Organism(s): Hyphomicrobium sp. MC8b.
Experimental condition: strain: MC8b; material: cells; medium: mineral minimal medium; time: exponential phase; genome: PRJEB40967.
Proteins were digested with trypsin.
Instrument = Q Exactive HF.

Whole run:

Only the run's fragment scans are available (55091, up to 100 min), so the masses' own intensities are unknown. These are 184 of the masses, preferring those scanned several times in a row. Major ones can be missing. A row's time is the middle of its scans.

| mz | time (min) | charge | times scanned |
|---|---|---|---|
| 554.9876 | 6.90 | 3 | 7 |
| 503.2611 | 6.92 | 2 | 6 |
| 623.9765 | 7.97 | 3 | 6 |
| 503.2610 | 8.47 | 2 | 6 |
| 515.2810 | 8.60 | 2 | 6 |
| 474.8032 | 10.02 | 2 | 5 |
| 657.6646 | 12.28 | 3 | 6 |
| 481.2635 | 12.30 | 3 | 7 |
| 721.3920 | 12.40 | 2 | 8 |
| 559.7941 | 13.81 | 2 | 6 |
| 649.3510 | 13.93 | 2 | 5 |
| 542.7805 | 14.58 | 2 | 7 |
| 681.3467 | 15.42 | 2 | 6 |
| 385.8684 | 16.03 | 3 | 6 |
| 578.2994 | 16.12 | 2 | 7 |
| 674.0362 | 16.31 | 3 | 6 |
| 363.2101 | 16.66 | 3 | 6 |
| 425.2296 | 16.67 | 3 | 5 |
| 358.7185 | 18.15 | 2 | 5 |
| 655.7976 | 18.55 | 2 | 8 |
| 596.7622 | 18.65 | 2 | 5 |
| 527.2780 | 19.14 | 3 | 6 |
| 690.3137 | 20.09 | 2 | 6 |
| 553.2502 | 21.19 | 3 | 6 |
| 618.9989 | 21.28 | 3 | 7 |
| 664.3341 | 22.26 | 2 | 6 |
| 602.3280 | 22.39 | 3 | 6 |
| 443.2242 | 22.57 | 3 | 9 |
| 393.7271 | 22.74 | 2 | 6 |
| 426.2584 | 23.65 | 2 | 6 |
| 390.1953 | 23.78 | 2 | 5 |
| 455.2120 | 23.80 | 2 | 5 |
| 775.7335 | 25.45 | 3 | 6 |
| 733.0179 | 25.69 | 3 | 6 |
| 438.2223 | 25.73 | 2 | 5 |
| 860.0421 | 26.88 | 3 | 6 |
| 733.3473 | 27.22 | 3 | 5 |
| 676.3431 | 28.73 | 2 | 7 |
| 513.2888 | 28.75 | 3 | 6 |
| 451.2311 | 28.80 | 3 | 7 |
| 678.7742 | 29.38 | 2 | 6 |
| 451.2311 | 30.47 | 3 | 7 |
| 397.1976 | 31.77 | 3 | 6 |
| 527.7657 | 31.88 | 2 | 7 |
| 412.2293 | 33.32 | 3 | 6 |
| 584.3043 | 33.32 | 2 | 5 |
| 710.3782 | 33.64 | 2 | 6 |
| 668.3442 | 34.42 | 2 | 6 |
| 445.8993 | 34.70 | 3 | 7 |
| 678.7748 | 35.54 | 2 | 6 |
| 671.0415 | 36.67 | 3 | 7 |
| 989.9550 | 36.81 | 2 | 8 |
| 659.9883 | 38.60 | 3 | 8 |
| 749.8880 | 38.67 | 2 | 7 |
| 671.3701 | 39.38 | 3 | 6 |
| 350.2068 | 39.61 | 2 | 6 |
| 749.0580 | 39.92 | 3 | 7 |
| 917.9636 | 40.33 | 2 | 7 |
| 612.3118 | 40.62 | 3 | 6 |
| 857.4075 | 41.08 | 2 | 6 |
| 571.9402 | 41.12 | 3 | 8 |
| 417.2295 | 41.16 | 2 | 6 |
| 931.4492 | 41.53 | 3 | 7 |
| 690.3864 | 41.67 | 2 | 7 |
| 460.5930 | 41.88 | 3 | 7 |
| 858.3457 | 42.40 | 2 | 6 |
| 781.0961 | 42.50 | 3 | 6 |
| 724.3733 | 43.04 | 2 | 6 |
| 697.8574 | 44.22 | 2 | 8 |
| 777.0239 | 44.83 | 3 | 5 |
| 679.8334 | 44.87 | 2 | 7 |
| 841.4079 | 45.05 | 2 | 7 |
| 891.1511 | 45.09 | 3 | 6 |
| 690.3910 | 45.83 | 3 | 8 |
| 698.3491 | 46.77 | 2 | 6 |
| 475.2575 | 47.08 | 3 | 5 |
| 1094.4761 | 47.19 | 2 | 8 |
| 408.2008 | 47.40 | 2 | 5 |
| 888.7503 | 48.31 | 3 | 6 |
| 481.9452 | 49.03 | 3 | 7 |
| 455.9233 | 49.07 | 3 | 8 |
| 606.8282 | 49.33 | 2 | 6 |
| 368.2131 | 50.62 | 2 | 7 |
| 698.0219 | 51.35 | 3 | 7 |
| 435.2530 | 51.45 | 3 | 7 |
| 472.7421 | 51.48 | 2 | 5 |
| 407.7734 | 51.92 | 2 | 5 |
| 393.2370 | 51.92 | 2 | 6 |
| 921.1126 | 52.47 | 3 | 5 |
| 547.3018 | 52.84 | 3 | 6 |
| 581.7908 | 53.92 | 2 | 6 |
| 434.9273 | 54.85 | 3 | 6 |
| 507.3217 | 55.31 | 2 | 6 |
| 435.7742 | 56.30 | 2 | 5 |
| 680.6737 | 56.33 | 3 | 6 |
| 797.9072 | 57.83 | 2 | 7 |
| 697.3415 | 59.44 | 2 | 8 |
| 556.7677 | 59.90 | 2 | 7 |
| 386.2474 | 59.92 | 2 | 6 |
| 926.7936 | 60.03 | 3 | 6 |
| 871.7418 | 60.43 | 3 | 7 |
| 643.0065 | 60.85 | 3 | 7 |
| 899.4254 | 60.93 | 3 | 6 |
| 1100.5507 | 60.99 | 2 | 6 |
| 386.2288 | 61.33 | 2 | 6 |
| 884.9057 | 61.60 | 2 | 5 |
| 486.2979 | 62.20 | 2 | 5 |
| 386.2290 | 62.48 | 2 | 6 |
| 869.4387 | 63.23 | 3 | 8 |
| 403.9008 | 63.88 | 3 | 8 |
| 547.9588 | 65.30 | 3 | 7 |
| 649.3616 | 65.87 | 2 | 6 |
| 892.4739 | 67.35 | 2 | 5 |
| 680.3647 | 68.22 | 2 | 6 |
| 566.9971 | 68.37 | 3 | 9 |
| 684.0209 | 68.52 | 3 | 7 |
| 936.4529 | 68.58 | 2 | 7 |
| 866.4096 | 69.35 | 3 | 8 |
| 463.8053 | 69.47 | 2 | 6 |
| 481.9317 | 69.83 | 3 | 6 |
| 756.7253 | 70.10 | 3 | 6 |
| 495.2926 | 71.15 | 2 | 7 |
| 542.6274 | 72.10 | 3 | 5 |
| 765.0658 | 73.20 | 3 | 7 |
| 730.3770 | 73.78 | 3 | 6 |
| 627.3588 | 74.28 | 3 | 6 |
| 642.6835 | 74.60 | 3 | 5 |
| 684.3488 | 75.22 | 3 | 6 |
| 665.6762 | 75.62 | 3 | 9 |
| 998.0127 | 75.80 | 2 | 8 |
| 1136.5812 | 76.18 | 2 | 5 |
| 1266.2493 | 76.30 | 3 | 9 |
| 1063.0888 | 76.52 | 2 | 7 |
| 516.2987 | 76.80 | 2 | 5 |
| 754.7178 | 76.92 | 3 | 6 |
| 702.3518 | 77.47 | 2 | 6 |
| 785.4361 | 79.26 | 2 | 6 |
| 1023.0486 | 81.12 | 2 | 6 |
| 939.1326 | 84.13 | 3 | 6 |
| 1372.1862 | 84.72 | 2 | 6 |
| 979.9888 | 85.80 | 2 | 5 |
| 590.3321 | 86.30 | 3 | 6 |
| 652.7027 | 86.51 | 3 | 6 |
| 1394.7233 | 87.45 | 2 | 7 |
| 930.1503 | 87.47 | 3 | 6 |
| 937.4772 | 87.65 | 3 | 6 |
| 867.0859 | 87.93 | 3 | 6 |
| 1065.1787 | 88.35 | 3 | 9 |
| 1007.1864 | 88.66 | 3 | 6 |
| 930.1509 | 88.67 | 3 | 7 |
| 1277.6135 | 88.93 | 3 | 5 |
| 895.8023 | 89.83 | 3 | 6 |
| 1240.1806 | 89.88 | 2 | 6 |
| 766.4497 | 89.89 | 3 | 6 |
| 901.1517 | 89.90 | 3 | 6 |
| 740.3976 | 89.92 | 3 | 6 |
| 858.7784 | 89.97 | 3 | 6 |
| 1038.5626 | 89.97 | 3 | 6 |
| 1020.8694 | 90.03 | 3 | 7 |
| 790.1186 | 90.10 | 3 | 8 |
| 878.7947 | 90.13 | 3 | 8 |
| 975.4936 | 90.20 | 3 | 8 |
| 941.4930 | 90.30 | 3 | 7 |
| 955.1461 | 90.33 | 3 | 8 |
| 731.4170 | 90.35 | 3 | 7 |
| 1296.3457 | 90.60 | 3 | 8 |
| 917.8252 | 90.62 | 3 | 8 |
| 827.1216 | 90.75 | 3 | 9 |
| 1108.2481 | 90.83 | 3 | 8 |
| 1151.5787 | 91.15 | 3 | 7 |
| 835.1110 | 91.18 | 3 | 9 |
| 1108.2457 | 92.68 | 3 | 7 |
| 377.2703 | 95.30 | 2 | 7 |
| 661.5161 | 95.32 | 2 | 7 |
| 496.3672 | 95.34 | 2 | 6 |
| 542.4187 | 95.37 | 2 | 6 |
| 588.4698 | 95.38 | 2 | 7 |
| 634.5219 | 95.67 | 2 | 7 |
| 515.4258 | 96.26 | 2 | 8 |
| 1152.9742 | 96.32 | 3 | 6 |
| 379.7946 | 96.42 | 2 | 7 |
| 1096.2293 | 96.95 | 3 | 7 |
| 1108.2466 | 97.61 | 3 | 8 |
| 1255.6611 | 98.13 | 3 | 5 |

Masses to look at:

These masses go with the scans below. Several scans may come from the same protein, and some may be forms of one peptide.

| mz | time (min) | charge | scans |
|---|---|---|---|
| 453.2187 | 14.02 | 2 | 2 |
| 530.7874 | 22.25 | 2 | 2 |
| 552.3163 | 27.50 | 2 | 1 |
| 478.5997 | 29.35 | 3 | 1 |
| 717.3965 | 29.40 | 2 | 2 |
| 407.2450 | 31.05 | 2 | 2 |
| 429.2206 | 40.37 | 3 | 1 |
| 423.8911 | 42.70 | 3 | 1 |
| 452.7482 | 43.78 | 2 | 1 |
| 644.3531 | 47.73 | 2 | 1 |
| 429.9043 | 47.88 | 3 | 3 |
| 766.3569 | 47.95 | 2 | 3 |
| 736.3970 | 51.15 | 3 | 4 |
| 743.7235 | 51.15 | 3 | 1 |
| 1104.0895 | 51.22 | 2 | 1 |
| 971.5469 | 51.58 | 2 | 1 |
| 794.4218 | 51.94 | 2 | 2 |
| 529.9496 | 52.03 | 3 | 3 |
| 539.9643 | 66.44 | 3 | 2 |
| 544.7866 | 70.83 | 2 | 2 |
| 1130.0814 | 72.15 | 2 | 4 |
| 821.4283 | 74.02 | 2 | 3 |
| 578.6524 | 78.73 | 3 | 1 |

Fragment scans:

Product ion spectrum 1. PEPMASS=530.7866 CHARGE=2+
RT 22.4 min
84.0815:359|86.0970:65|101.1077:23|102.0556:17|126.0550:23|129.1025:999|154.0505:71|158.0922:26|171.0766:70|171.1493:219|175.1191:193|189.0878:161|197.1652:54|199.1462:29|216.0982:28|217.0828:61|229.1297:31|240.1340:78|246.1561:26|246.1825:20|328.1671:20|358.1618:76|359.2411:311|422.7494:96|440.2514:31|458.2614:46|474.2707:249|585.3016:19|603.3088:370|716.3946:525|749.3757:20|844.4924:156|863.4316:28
Leading candidate: SEKLEDIAR - 99%
Explained peaks:
175.1191 y1
246.1561 y2
359.2411 y3
474.2707 y4
603.3088 y5
716.3946 y6
844.4924 y7
422.7494 y7 2+
217.0828 b2
458.2614 b4
158.0922 y1-NH3
229.1297 y2-NH3
585.3016 y5-H2O
440.2514 b4-H2O
189.0878 a2
358.1618 int. LED
84.0815 Imm-K-NH3
86.0970 Imm-L/I
101.1077 Imm-K
102.0556 Imm-E

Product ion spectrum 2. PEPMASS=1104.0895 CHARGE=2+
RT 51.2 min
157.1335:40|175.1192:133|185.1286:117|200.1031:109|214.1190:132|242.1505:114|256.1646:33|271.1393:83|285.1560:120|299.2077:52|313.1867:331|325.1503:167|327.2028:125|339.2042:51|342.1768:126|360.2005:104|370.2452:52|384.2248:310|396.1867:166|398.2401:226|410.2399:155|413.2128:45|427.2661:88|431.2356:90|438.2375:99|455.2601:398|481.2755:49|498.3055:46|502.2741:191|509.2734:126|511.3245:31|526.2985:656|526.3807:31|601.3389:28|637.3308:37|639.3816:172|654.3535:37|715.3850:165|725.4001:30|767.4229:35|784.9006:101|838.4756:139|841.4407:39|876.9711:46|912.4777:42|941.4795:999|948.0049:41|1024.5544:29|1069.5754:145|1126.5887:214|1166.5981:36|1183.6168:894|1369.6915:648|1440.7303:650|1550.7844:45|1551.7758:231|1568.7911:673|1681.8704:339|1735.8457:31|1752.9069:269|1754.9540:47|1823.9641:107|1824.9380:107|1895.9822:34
Leading candidate: ALQAAAIQAWGGKPENVAAGQR - 99%
Explained peaks:
175.1192 y1
360.2005 y3
431.2356 y4
502.2741 y5
601.3389 y6
715.3850 y7
941.4795 y9
1069.5754 y10
1126.5887 y11
1183.6168 y12
1369.6915 y13
1440.7303 y14
1568.7911 y15
784.9006 y15 2+
1681.8704 y16
841.4407 y16 2+
1752.9069 y17
876.9711 y17 2+
1823.9641 y18
912.4777 y18 2+
948.0049 y19 2+
185.1286 b2
313.1867 b3
384.2248 b4
455.2601 b5
526.2985 b6
639.3816 b7
838.4756 b9
1024.5544 b10
1166.5981 y12-NH3
1550.7844 y15-H2O
1551.7758 y15-NH3
438.2375 b5-NH3
509.2734 b6-NH3
157.1335 a2
427.2661 a5
498.3055 a6
200.1031 int. QA
214.1190 int. NV
242.1505 int. LQ
256.1646 int. AAI
271.1393 int. QAA
285.1560 int. NVA
327.2028 int. AAAI
342.1768 int. QAAA

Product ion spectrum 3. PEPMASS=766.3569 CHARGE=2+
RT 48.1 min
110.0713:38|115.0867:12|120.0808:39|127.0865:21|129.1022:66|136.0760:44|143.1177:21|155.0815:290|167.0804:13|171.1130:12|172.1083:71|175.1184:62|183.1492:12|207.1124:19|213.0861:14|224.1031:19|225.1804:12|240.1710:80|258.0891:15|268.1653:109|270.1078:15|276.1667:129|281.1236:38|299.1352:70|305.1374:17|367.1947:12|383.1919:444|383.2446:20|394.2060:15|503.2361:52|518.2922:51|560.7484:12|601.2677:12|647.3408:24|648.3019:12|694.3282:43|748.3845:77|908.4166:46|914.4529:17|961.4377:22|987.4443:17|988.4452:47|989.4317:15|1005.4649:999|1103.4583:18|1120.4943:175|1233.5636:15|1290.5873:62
Leading candidate: no peptide assigned

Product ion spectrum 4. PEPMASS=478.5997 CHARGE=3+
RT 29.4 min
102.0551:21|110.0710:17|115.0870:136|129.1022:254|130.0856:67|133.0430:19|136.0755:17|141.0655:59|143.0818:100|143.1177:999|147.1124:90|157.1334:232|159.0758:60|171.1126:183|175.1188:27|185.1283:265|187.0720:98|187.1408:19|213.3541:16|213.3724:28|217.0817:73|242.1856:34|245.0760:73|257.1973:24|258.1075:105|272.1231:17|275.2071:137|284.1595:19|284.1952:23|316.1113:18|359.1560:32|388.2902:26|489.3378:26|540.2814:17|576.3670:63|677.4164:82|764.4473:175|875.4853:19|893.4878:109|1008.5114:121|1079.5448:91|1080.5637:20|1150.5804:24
Leading candidate: GILAADESTSTIKK - 99%
Explained peaks:
147.1124 y1
275.2071 y2
388.2902 y3
489.3378 y4
576.3670 y5
677.4164 y6
764.4473 y7
893.4878 y8
1008.5114 y9
1079.5448 y10
540.2814 y10 2+
1150.5804 y11
171.1126 b2
284.1952 b3
129.1022 y1-H2O
130.0856 y1-NH3
257.1973 y2-H2O
875.4853 y8-H2O
143.1177 a2
115.0870 int. AA-CO
143.0818 int. AA
157.1334 int. LA-CO
159.0758 int. AD-CO
185.1283 int. LA
187.0720 int. AD
217.0817 int. ES
242.1856 int. IK
245.0760 int. DE
258.1075 int. AAD
316.1113 int. ADE
102.0551 Imm-E

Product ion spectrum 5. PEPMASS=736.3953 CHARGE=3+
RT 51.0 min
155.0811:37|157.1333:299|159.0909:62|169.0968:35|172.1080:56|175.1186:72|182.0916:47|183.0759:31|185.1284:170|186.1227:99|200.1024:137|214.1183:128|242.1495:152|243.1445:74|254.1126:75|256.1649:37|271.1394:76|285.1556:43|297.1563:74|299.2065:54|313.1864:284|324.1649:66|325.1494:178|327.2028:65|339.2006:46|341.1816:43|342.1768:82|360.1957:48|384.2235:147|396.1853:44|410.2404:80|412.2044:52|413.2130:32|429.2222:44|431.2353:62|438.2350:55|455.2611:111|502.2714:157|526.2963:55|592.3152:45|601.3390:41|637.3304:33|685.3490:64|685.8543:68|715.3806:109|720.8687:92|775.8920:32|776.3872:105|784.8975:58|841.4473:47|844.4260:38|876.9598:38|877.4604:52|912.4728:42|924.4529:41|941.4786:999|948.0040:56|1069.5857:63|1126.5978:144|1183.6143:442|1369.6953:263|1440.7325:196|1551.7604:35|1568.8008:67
Same neutral mass as scan 2, in a different charge state and at about the same time. The peaks in common include scan 2's y13, y14, y15, y15 2+, y16 2+, y17 2+, y18 2+ and y19 2+.
Leading candidate: ALQAAAIQAWGGKPENVAAGQR - 99%
Explained peaks:
175.1186 y1
360.1957 y3
431.2353 y4
502.2714 y5
601.3390 y6
715.3806 y7
844.4260 y8
941.4786 y9
1126.5978 y11
1183.6143 y12
592.3152 y12 2+
1369.6953 y13
685.3490 y13 2+
1440.7325 y14
720.8687 y14 2+
1568.8008 y15
784.8975 y15 2+
841.4473 y16 2+
876.9598 y17 2+
912.4728 y18 2+
948.0040 y19 2+
185.1284 b2
313.1864 b3
384.2235 b4
455.2611 b5
526.2963 b6
924.4529 y9-NH3
1551.7604 y15-NH3
775.8920 y15-H2O 2+
776.3872 y15-NH3 2+
438.2350 b5-NH3
157.1333 a2
172.1080 int. QA-CO
186.1227 int. GK
200.1024 int. QA
214.1183 int. NV
242.1495 int. LQ
243.1445 int. GGK
256.1649 int. AAI
271.1394 int. QAA
285.1556 int. NVA
327.2028 int. AAAI
342.1768 int. QAAA
429.2222 int. WGGK
159.0909 Imm-W
685.8543 y13 2+ isotope
877.4604 y17 2+ isotope

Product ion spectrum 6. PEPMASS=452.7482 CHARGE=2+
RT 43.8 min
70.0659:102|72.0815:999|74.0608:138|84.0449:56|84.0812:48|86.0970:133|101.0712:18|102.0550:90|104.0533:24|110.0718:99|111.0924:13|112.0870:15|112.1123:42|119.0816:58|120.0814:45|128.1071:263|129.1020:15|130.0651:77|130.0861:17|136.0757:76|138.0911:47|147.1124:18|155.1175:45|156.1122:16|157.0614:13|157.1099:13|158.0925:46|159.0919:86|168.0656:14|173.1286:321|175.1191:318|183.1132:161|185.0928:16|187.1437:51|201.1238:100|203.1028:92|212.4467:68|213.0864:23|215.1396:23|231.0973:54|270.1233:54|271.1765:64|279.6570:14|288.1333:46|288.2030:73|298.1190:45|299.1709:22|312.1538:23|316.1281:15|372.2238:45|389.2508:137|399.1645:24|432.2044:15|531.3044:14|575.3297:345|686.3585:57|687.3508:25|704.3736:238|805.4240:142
Leading candidate: VTEWTLR - 99%
Explained peaks:
175.1191 y1
288.2030 y2
389.2508 y3
575.3297 y4
704.3736 y5
805.4240 y6
201.1238 b2
157.1099 y1-H2O
158.0925 y1-NH3
271.1765 y2-NH3
372.2238 y3-NH3
279.6570 y4-NH3 2+
686.3585 y5-H2O
687.3508 y5-NH3
183.1132 b2-H2O
312.1538 b3-H2O
173.1286 a2
187.1437 int. TL-CO
203.1028 int. TE-CO
213.0864 int. TE-H2O
215.1396 int. TL
231.0973 int. TE
270.1233 int. WT-H2O
288.1333 int. WT
298.1190 int. EW-H2O
316.1281 int. EW
72.0815 Imm-V
74.0608 Imm-T
84.0449 Imm-E-H2O
86.0970 Imm-L/I
102.0550 Imm-E
112.0870 Imm-R-NH3
159.0919 Imm-W

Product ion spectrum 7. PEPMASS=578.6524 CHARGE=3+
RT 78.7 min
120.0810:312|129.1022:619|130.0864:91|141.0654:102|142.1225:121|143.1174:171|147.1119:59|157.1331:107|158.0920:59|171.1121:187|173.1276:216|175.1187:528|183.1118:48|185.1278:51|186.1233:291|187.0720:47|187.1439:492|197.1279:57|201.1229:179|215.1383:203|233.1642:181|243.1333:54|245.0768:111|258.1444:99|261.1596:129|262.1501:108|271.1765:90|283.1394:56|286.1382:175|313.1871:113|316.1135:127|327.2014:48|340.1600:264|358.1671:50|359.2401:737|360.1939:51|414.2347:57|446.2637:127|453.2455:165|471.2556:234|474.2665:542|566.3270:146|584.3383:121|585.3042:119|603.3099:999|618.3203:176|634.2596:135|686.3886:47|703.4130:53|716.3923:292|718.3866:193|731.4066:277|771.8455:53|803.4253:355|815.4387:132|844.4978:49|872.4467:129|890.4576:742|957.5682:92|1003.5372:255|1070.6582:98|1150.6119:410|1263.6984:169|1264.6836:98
Leading candidate: IGDGKIFISSIEDAIR - 98%
Explained peaks:
175.1187 y1
359.2401 y3
474.2665 y4
603.3099 y5
716.3923 y6
803.4253 y7
890.4576 y8
1003.5372 y9
1150.6119 y10
1263.6984 y11
171.1121 b2
286.1382 b3
471.2556 b5
584.3383 b6
731.4066 b7
844.4978 b8
566.3270 b11 2+
158.0920 y1-NH3
271.1765 y2-NH3
585.3042 y5-H2O
872.4467 y8-H2O
453.2455 b5-H2O
414.2347 b8-NH3 2+
143.1174 a2
258.1444 a3
703.4130 a7
157.1331 int. AI-CO
173.1276 int. IS-CO
183.1118 int. IS-H2O
185.1278 int. AI
186.1233 int. GK
187.0720 int. DA
201.1229 int. IS
215.1383 int. IE-CO
233.1642 int. IF-CO
243.1333 int. IE
245.0768 int. ED
261.1596 int. IF
316.1135 int. EDA
120.0810 Imm-F

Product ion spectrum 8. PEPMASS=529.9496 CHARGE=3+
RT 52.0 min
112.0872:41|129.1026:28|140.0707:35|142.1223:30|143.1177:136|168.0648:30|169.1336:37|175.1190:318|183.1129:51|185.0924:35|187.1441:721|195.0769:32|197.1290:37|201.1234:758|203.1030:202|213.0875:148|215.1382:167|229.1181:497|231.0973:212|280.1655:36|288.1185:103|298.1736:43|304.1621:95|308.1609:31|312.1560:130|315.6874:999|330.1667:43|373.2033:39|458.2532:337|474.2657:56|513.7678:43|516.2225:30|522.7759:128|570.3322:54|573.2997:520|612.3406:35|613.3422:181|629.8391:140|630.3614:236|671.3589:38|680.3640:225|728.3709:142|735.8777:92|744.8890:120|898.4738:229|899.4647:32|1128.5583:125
Leading candidate: VETITEGLDGLRER - 99%
Explained peaks:
175.1190 y1
304.1621 y2
630.3614 y5
315.6874 y5 2+
373.2033 y6 2+
458.2532 y8 2+
522.7759 y9 2+
573.2997 y10 2+
629.8391 y11 2+
680.3640 y12 2+
744.8890 y13 2+
229.1181 b2
330.1667 b3
613.3422 y5-NH3
728.3709 y6-NH3
898.4738 y8-NH3
513.7678 y9-H2O 2+
671.3589 y12-H2O 2+
735.8777 y13-H2O 2+
312.1560 b3-H2O
201.1234 a2
187.1441 int. TI-CO
197.1290 int. TI-H2O
203.1030 int. ET-CO
213.0875 int. ET-H2O
215.1382 int. TI
231.0973 int. ET
288.1185 int. TEG
112.0872 Imm-R-NH3

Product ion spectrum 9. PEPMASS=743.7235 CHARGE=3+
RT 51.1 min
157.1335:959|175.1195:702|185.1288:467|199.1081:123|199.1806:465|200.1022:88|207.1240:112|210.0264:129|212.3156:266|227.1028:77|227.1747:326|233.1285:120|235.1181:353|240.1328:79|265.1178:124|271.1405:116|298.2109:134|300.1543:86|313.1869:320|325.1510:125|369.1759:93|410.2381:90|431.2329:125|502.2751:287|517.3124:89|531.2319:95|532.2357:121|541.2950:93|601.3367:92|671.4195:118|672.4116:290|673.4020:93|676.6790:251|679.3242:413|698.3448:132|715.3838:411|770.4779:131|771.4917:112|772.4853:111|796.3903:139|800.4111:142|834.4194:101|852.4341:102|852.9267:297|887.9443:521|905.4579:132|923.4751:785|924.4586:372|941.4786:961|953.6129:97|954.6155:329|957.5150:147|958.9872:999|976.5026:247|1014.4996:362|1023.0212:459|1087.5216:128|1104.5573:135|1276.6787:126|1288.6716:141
Leading candidate: unknown

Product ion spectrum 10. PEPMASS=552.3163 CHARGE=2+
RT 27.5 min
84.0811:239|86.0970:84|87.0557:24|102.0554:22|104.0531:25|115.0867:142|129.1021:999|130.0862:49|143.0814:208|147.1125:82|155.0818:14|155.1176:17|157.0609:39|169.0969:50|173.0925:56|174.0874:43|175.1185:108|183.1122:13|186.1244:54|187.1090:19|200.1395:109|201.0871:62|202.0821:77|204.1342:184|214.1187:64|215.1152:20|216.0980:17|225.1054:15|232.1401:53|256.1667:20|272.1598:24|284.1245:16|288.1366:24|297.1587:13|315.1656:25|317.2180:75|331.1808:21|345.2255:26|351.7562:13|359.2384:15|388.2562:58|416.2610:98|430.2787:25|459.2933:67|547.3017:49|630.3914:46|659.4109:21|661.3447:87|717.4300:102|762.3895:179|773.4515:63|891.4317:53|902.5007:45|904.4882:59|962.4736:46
Leading candidate: AKMNSLAALGK - 99%
Explained peaks:
147.1125 y1
204.1342 y2
317.2180 y3
388.2562 y4
459.2933 y5
659.4109 y7
773.4515 y8
904.4882 y9
200.1395 b2
331.1808 b3
129.1021 y1-H2O
130.0862 y1-NH3
186.1244 y2-H2O
187.1090 y2-NH3
183.1122 b2-NH3
256.1667 int. LAA
272.1598 int. SLA
315.1656 int. NSL
84.0811 Imm-K-NH3
86.0970 Imm-L/I
87.0557 Imm-N
104.0531 Imm-M
Probably co-isolated: AAAETNMALGR (2+), giving b2 143.0814, y1 175.1185, b3 214.1187, y2 232.1401, y3 345.2255, y4 416.2610, y5 547.3017, y6 661.3447, y7 762.3895, y8 891.4317, y9 962.4736

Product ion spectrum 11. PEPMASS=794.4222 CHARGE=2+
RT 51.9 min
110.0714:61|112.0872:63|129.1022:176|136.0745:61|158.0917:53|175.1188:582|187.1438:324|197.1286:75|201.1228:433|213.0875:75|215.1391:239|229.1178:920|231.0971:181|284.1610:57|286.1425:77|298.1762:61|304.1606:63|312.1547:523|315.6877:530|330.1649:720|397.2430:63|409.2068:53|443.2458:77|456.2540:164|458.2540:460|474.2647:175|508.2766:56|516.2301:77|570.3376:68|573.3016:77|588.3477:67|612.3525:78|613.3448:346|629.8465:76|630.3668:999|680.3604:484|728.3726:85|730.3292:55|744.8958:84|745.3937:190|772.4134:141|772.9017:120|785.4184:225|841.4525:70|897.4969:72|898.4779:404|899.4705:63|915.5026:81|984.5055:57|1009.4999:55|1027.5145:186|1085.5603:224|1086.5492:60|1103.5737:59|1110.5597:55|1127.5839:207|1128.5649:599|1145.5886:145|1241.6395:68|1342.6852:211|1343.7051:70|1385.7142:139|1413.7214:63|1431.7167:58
Same neutral mass as scan 8, at another charge and at about the same time. The peaks in common include that scan's b3, y1, y2, y5, y8 2+, y10 2+, y11 2+ and y12 2+.
Leading candidate: VETITEGLDGLRER - 99%
Explained peaks:
175.1188 y1
304.1606 y2
630.3668 y5
745.3937 y6
915.5026 y8
458.2540 y8 2+
1145.5886 y10
573.3016 y10 2+
629.8465 y11 2+
680.3604 y12 2+
229.1178 b2
330.1649 b3
443.2458 b4
1128.5649 b11
1413.7214 b13
158.0917 y1-NH3
612.3525 y5-H2O
613.3448 y5-NH3
728.3726 y6-NH3
841.4525 y7-NH3
897.4969 y8-H2O
898.4779 y8-NH3
1027.5145 y9-NH3
1127.5839 y10-H2O
1241.6395 y11-NH3
1342.6852 y12-NH3
312.1547 b3-H2O
1110.5597 b11-H2O
201.1228 a2
785.4184 precursor-H2O 2+
187.1438 int. TI-CO
197.1286 int. TI-H2O
213.0875 int. ET-H2O
215.1391 int. TI
231.0971 int. ET
456.2540 int. GLRE
112.0872 Imm-R-NH3

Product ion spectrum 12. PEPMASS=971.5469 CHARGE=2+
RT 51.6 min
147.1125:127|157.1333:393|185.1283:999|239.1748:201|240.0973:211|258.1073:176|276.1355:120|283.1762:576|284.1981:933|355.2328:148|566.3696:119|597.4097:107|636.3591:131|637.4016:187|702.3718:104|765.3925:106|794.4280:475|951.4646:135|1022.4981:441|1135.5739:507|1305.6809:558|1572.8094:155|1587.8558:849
Leading candidate: ALVAPGKGILAADESTSTIK - 99%
Explained peaks:
147.1125 y1
636.3591 y6
765.3925 y7
951.4646 y9
1022.4981 y10
1135.5739 y11
1305.6809 y13
1587.8558 y16
794.4280 y16 2+
185.1283 b2
284.1981 b3
355.2328 b4
637.4016 b7
157.1333 a2
258.1073 int. AAD
283.1762 int. PGK

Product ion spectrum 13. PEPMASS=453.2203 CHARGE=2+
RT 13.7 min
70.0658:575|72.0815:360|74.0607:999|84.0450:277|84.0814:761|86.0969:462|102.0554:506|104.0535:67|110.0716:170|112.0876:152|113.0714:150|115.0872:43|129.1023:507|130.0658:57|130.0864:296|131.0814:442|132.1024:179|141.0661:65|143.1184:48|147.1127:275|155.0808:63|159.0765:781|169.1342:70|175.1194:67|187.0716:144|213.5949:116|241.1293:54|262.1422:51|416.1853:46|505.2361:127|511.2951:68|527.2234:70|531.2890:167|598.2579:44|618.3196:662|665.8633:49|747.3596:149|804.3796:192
Leading candidate: TGESGRDAI - 90%
Explained peaks:
132.1024 y1
531.2890 y5
618.3196 y6
747.3596 y7
804.3796 y8
159.0765 b2
141.0661 b2-H2O
74.0607 a1
131.0814 a2
187.0716 int. GE
416.1853 int. SGRD
84.0450 Imm-E-H2O
86.0969 Imm-L/I
102.0554 Imm-E
112.0876 Imm-R-NH3

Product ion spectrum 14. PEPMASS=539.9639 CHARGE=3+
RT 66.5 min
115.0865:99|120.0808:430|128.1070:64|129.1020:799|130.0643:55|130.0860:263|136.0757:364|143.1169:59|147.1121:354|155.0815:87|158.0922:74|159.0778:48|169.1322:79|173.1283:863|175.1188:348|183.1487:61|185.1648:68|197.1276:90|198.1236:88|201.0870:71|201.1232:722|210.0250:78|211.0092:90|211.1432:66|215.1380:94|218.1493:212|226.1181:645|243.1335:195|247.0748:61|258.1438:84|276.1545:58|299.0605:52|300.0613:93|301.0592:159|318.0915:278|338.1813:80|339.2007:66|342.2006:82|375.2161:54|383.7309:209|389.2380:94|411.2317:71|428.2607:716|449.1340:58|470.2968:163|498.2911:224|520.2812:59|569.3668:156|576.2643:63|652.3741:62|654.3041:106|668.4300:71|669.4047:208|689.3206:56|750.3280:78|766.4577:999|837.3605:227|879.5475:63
Leading candidate: unidentified

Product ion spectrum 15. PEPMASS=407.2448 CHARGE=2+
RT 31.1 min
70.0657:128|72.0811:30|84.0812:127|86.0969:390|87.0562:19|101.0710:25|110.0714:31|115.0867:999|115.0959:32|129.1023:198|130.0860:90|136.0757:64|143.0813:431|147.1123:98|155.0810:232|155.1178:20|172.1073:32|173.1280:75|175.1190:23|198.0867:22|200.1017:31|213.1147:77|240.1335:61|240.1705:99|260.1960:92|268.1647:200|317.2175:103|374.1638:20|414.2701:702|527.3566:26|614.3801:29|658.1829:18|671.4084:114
Leading candidate: AAGSIPGIK - 99%
Explained peaks:
147.1123 y1
260.1960 y2
317.2175 y3
414.2701 y4
527.3566 y5
614.3801 y6
671.4084 y7
143.0813 b2
200.1017 b3
129.1023 y1-H2O
130.0860 y1-NH3
115.0867 a2
172.1073 a3
155.0810 int. PG
268.1647 int. IPG
70.0657 Imm-P
84.0812 Imm-K-NH3
86.0969 Imm-L/I

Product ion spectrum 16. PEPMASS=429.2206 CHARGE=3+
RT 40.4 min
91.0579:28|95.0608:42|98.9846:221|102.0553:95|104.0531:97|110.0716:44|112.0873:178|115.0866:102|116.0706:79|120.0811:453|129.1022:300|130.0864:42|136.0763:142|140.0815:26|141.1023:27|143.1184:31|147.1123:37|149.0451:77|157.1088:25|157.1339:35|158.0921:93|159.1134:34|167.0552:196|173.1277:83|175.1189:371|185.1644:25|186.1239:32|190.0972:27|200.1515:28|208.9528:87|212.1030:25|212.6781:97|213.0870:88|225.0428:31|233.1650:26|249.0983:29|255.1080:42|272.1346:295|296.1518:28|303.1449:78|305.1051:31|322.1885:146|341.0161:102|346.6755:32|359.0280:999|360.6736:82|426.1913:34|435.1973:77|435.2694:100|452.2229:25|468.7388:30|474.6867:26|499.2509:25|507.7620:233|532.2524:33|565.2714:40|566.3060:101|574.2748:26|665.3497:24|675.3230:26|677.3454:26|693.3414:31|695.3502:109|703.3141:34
Leading candidate: RDYREMLFR - 99%
Explained peaks:
175.1189 y1
322.1885 y2
435.2694 y3
566.3060 y4
695.3502 y5
507.7620 y7 2+
565.2714 y8 2+
272.1346 b2
435.1973 b3
296.1518 b4 2+
360.6736 b5 2+
426.1913 b6 2+
157.1088 y1-H2O
158.0921 y1-NH3
677.3454 y5-H2O
499.2509 y7-NH3 2+
255.1080 b2-NH3
574.2748 b4-NH3
703.3141 b5-NH3
102.0553 Imm-E
104.0531 Imm-M
112.0873 Imm-R-NH3
120.0811 Imm-F
136.0763 Imm-Y

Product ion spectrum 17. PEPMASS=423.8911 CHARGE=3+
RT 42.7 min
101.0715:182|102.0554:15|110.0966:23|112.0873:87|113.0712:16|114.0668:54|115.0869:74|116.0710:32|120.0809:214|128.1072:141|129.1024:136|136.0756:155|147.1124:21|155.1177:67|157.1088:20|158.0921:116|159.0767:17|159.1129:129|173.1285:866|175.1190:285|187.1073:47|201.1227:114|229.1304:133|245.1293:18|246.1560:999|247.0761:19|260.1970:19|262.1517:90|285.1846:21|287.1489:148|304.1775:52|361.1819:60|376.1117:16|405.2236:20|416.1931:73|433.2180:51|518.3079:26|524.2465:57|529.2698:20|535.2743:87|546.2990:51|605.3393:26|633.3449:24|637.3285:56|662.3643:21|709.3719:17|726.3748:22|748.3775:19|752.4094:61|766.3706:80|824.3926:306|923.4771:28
Leading candidate: TVFRELYDAR - 99%
Explained peaks:
175.1190 y1
246.1560 y2
361.1819 y3
524.2465 y4
637.3285 y5
766.3706 y6
535.2743 y8 2+
201.1227 b2
157.1088 y1-H2O
158.0921 y1-NH3
229.1304 y2-NH3
173.1285 a2
304.1775 int. FR
433.2180 int. FRE
546.2990 int. FREL
102.0554 Imm-E
112.0873 Imm-R-NH3
120.0809 Imm-F
136.0756 Imm-Y

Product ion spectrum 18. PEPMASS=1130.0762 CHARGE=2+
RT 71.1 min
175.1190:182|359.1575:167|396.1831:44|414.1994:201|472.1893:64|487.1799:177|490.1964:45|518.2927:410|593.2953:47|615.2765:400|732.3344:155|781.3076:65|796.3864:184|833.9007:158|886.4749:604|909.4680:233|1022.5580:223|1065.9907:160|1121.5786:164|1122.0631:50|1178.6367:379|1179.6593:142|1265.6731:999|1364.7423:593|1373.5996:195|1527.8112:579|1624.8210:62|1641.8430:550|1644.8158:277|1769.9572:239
Leading candidate: ATEGMKNYVSGVILYDETIR - 90%
Explained peaks:
175.1190 y1
518.2927 y4
796.3864 y6
909.4680 y7
1022.5580 y8
1178.6367 y10
1265.6731 y11
1364.7423 y12
1527.8112 y13
1641.8430 y14
1769.9572 y15
359.1575 b4
490.1964 b5
732.3344 b7
1624.8210 y14-NH3
472.1893 b5-H2O

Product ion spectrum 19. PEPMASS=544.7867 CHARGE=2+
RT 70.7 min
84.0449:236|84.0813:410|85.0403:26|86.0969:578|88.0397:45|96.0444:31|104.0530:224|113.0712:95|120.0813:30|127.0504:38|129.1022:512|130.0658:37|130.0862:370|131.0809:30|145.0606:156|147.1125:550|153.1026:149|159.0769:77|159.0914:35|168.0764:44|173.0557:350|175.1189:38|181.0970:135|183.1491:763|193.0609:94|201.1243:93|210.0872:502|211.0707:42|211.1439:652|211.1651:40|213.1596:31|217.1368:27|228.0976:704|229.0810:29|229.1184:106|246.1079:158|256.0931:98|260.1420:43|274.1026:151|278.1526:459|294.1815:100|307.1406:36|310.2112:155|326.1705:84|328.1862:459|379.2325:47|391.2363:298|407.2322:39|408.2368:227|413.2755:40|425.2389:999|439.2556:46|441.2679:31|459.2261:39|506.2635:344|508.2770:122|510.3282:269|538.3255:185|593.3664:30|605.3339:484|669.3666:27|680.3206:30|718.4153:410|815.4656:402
Leading candidate: DGTPLVDIMK - 99%
Explained peaks:
147.1125 y1
278.1526 y2
391.2363 y3
506.2635 y4
605.3339 y5
718.4153 y6
815.4656 y7
408.2368 y7 2+
173.0557 b2
274.1026 b3
129.1022 y1-H2O
130.0862 y1-NH3
260.1420 y2-H2O
256.0931 b3-H2O
680.3206 b7-H2O
88.0397 a1
145.0606 a2
246.1079 a3
131.0809 int. GT-CO
159.0769 int. GT
183.1491 int. PL-CO
201.1243 int. DI-CO
211.1439 int. PL
213.1596 int. LV
229.1184 int. DI
310.2112 int. PLV
328.1862 int. LVD
425.2389 int. PLVD
441.2679 int. LVDI
459.2261 int. VDIM
538.3255 int. PLVDI
669.3666 int. PLVDIM
84.0813 Imm-K-NH3
86.0969 Imm-L/I
104.0530 Imm-M

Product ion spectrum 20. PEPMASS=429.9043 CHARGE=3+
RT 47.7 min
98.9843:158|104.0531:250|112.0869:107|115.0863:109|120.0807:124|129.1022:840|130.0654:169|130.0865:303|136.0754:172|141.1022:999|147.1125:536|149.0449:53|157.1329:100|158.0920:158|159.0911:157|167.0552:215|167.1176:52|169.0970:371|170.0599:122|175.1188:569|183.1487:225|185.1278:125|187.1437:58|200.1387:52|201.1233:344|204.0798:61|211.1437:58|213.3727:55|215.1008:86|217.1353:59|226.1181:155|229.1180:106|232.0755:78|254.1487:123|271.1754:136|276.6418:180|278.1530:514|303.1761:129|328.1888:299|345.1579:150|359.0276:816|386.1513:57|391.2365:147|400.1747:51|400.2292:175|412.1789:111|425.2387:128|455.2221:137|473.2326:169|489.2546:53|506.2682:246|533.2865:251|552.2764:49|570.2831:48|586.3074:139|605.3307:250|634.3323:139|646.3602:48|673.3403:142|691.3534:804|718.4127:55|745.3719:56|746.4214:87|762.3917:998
Against scan 19, the neutral mass is about 199.13 Da heavier. The peaks in common include that scan's y1, y2, y3, y4, y5 and y6. Moved by the same mass: that scan's b3 to 473.2326 (b5 here).
Leading candidate: AKDGTPLVDIMK - 99%
Explained peaks:
147.1125 y1
278.1530 y2
391.2365 y3
506.2682 y4
605.3307 y5
718.4127 y6
200.1387 b2
473.2326 b5
570.2831 b6
129.1022 y1-H2O
130.0865 y1-NH3
455.2221 b5-H2O
552.2764 b6-H2O
276.6418 b6-H2O 2+
328.1888 int. LVD
425.2387 int. PLVD
104.0531 Imm-M

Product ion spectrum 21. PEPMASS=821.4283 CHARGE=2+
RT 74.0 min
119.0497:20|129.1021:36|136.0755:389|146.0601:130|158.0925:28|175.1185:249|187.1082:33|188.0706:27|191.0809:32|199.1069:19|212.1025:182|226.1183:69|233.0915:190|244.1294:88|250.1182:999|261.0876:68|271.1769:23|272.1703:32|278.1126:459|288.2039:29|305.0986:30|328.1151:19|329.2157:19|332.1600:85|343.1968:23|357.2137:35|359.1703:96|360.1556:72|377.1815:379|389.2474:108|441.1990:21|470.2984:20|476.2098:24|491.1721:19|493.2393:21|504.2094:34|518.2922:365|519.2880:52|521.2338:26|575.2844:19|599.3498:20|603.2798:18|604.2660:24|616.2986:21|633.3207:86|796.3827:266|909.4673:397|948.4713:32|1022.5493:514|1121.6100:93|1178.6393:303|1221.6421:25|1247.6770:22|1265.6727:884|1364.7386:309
Against scan 18, the neutral mass is about 617.30 Da lighter. The peaks in common include scan 18's y1, y4, y6, y7, y8, y10, y11 and y12.
Leading candidate: NYVSGVILYDETIR - 99%
Explained peaks:
175.1185 y1
288.2039 y2
389.2474 y3
518.2922 y4
633.3207 y5
796.3827 y6
909.4673 y7
1022.5493 y8
1121.6100 y9
1178.6393 y10
1265.6727 y11
1364.7386 y12
278.1126 b2
377.1815 b3
521.2338 b5
158.0925 y1-NH3
271.1769 y2-NH3
616.2986 y5-NH3
261.0876 b2-NH3
359.1703 b3-H2O
360.1556 b3-NH3
504.2094 b5-NH3
603.2798 b6-NH3
250.1182 a2
493.2393 a5
187.1082 int. VS
226.1183 int. VSG-H2O
244.1294 int. VSG
343.1968 int. VSGV
357.2137 int. SGVI
136.0755 Imm-Y

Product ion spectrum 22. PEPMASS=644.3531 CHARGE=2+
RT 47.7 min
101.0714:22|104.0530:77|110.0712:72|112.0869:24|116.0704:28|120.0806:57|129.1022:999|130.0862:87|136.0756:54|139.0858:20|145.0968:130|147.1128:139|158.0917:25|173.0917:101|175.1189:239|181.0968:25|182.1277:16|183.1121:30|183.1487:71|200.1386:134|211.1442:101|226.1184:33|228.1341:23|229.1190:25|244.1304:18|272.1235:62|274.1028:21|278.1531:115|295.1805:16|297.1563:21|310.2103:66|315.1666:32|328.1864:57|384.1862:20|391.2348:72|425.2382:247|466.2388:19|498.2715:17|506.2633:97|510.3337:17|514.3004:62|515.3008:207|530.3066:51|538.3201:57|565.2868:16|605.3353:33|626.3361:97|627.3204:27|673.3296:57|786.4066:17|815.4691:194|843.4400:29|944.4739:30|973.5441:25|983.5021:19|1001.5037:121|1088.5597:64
Same neutral mass as scan 20, at another charge and at about the same time. Recurring here: scan 20's b2, y1, y2, y3, y4 and y5.
Leading candidate: AKDGTPLVDIMK - 99%
Explained peaks:
147.1128 y1
278.1531 y2
391.2348 y3
506.2633 y4
605.3353 y5
815.4691 y7
973.5441 y9
1088.5597 y10
200.1386 b2
315.1666 b3
129.1022 y1-H2O
130.0862 y1-NH3
182.1277 b2-H2O
183.1121 b2-NH3
297.1563 b3-H2O
274.1028 int. DGT
310.2103 int. PLV
328.1864 int. LVD
425.2382 int. PLVD
538.3201 int. PLVDI
104.0530 Imm-M

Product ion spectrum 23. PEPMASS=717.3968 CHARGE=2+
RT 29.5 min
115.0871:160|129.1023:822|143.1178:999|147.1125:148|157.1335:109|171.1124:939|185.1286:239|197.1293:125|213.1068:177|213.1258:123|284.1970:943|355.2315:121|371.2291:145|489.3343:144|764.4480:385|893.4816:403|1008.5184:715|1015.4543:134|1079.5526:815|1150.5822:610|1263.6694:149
The same neutral mass as scan 4, at another charge and at about the same time. Shared peaks include scan 4's b3, y1, y4, y7, y8, y9, y10 and y11.
Leading candidate: GILAADESTSTIKK - 99%
Explained peaks:
147.1125 y1
489.3343 y4
764.4480 y7
893.4816 y8
1008.5184 y9
1079.5526 y10
1150.5822 y11
1263.6694 y12
171.1124 b2
284.1970 b3
355.2315 b4
129.1023 y1-H2O
143.1178 a2
157.1335 int. LA-CO
185.1286 int. LA

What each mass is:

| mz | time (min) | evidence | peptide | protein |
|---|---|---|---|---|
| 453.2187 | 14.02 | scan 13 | TGESGRDAI | Nitrogen regulatory protein P-II (A0A1I7N232) |
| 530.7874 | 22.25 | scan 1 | SEKLEDIAR | a variant or close relative of Probable fructose-bisphosphate aldolase class 1 (A0A1I7MZJ4) |
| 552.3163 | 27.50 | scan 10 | AKMNSLAALGK | Probable fructose-bisphosphate aldolase class 1 (A0A1I7MZJ4) |
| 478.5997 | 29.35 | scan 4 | GILAADESTSTIKK | Probable fructose-bisphosphate aldolase class 1 (A0A1I7MZJ4) |
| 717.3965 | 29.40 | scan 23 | GILAADESTSTIKK | Probable fructose-bisphosphate aldolase class 1 (A0A1I7MZJ4) |
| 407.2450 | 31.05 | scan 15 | AAGSIPGIK | Probable fructose-bisphosphate aldolase class 1 (A0A1I7MZJ4) |
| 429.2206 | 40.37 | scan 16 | RDYREMLFR | Probable fructose-bisphosphate aldolase class 1 (A0A1I7MZJ4) |
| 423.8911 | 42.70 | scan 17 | TVFRELYDAR | Probable fructose-bisphosphate aldolase class 1 (A0A1I7MZJ4) |
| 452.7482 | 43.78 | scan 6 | VTEWTLR | Probable fructose-bisphosphate aldolase class 1 (A0A1I7MZJ4) |
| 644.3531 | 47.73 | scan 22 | AKDGTPLVDIMK | Probable fructose-bisphosphate aldolase class 1 (A0A1I7MZJ4) |
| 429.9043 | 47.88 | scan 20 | AKDGTPLVDIMK | Probable fructose-bisphosphate aldolase class 1 (A0A1I7MZJ4) |
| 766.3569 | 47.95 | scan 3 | unknown | - |
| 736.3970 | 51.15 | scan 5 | ALQAAAIQAWGGKPENVAAGQR | Probable fructose-bisphosphate aldolase class 1 (A0A1I7MZJ4) |
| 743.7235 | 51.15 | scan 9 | unknown | - |
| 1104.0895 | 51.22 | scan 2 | ALQAAAIQAWGGKPENVAAGQR | Probable fructose-bisphosphate aldolase class 1 (A0A1I7MZJ4) |
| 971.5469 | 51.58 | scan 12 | ALVAPGKGILAADESTSTIK | Probable fructose-bisphosphate aldolase class 1 (A0A1I7MZJ4) |
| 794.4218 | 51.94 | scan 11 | VETITEGLDGLRER | a variant or close relative of Probable fructose-bisphosphate aldolase class 1 (A0A1I7MZJ4) |
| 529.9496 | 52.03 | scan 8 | VETITEGLDGLRER | a variant or close relative of Probable fructose-bisphosphate aldolase class 1 (A0A1I7MZJ4) |
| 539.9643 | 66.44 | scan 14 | unknown | - |
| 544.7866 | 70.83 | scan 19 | DGTPLVDIMK | Probable fructose-bisphosphate aldolase class 1 (A0A1I7MZJ4) |
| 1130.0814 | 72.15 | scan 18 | ATEGMKNYVSGVILYDETIR | Probable fructose-bisphosphate aldolase class 1 (A0A1I7MZJ4) |
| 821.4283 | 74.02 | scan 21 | NYVSGVILYDETIR | Probable fructose-bisphosphate aldolase class 1 (A0A1I7MZJ4) |
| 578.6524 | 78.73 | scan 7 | IGDGKIFISSIEDAIR | Nitrogen regulatory protein P-II (A0A1I7N232) |

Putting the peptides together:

- Scans 1, 2, 4, 5, 6, 8, 10, 11, 12, 15, 16, 17, 18, 19, 20, 21, 22 and 23: 14 peptides of Probable fructose-bisphosphate aldolase class 1 (SAMN04488557_0846, A0A1I7MZJ4, Hyphomicrobium facile) or of its close relatives.
- Scans 7 and 13: 2 peptides of Nitrogen regulatory protein P-II (SAMN04488557_1076, A0A1I7N232, Hyphomicrobium facile). These scans cover residues 86-101 and 104-112 of its 112 residues.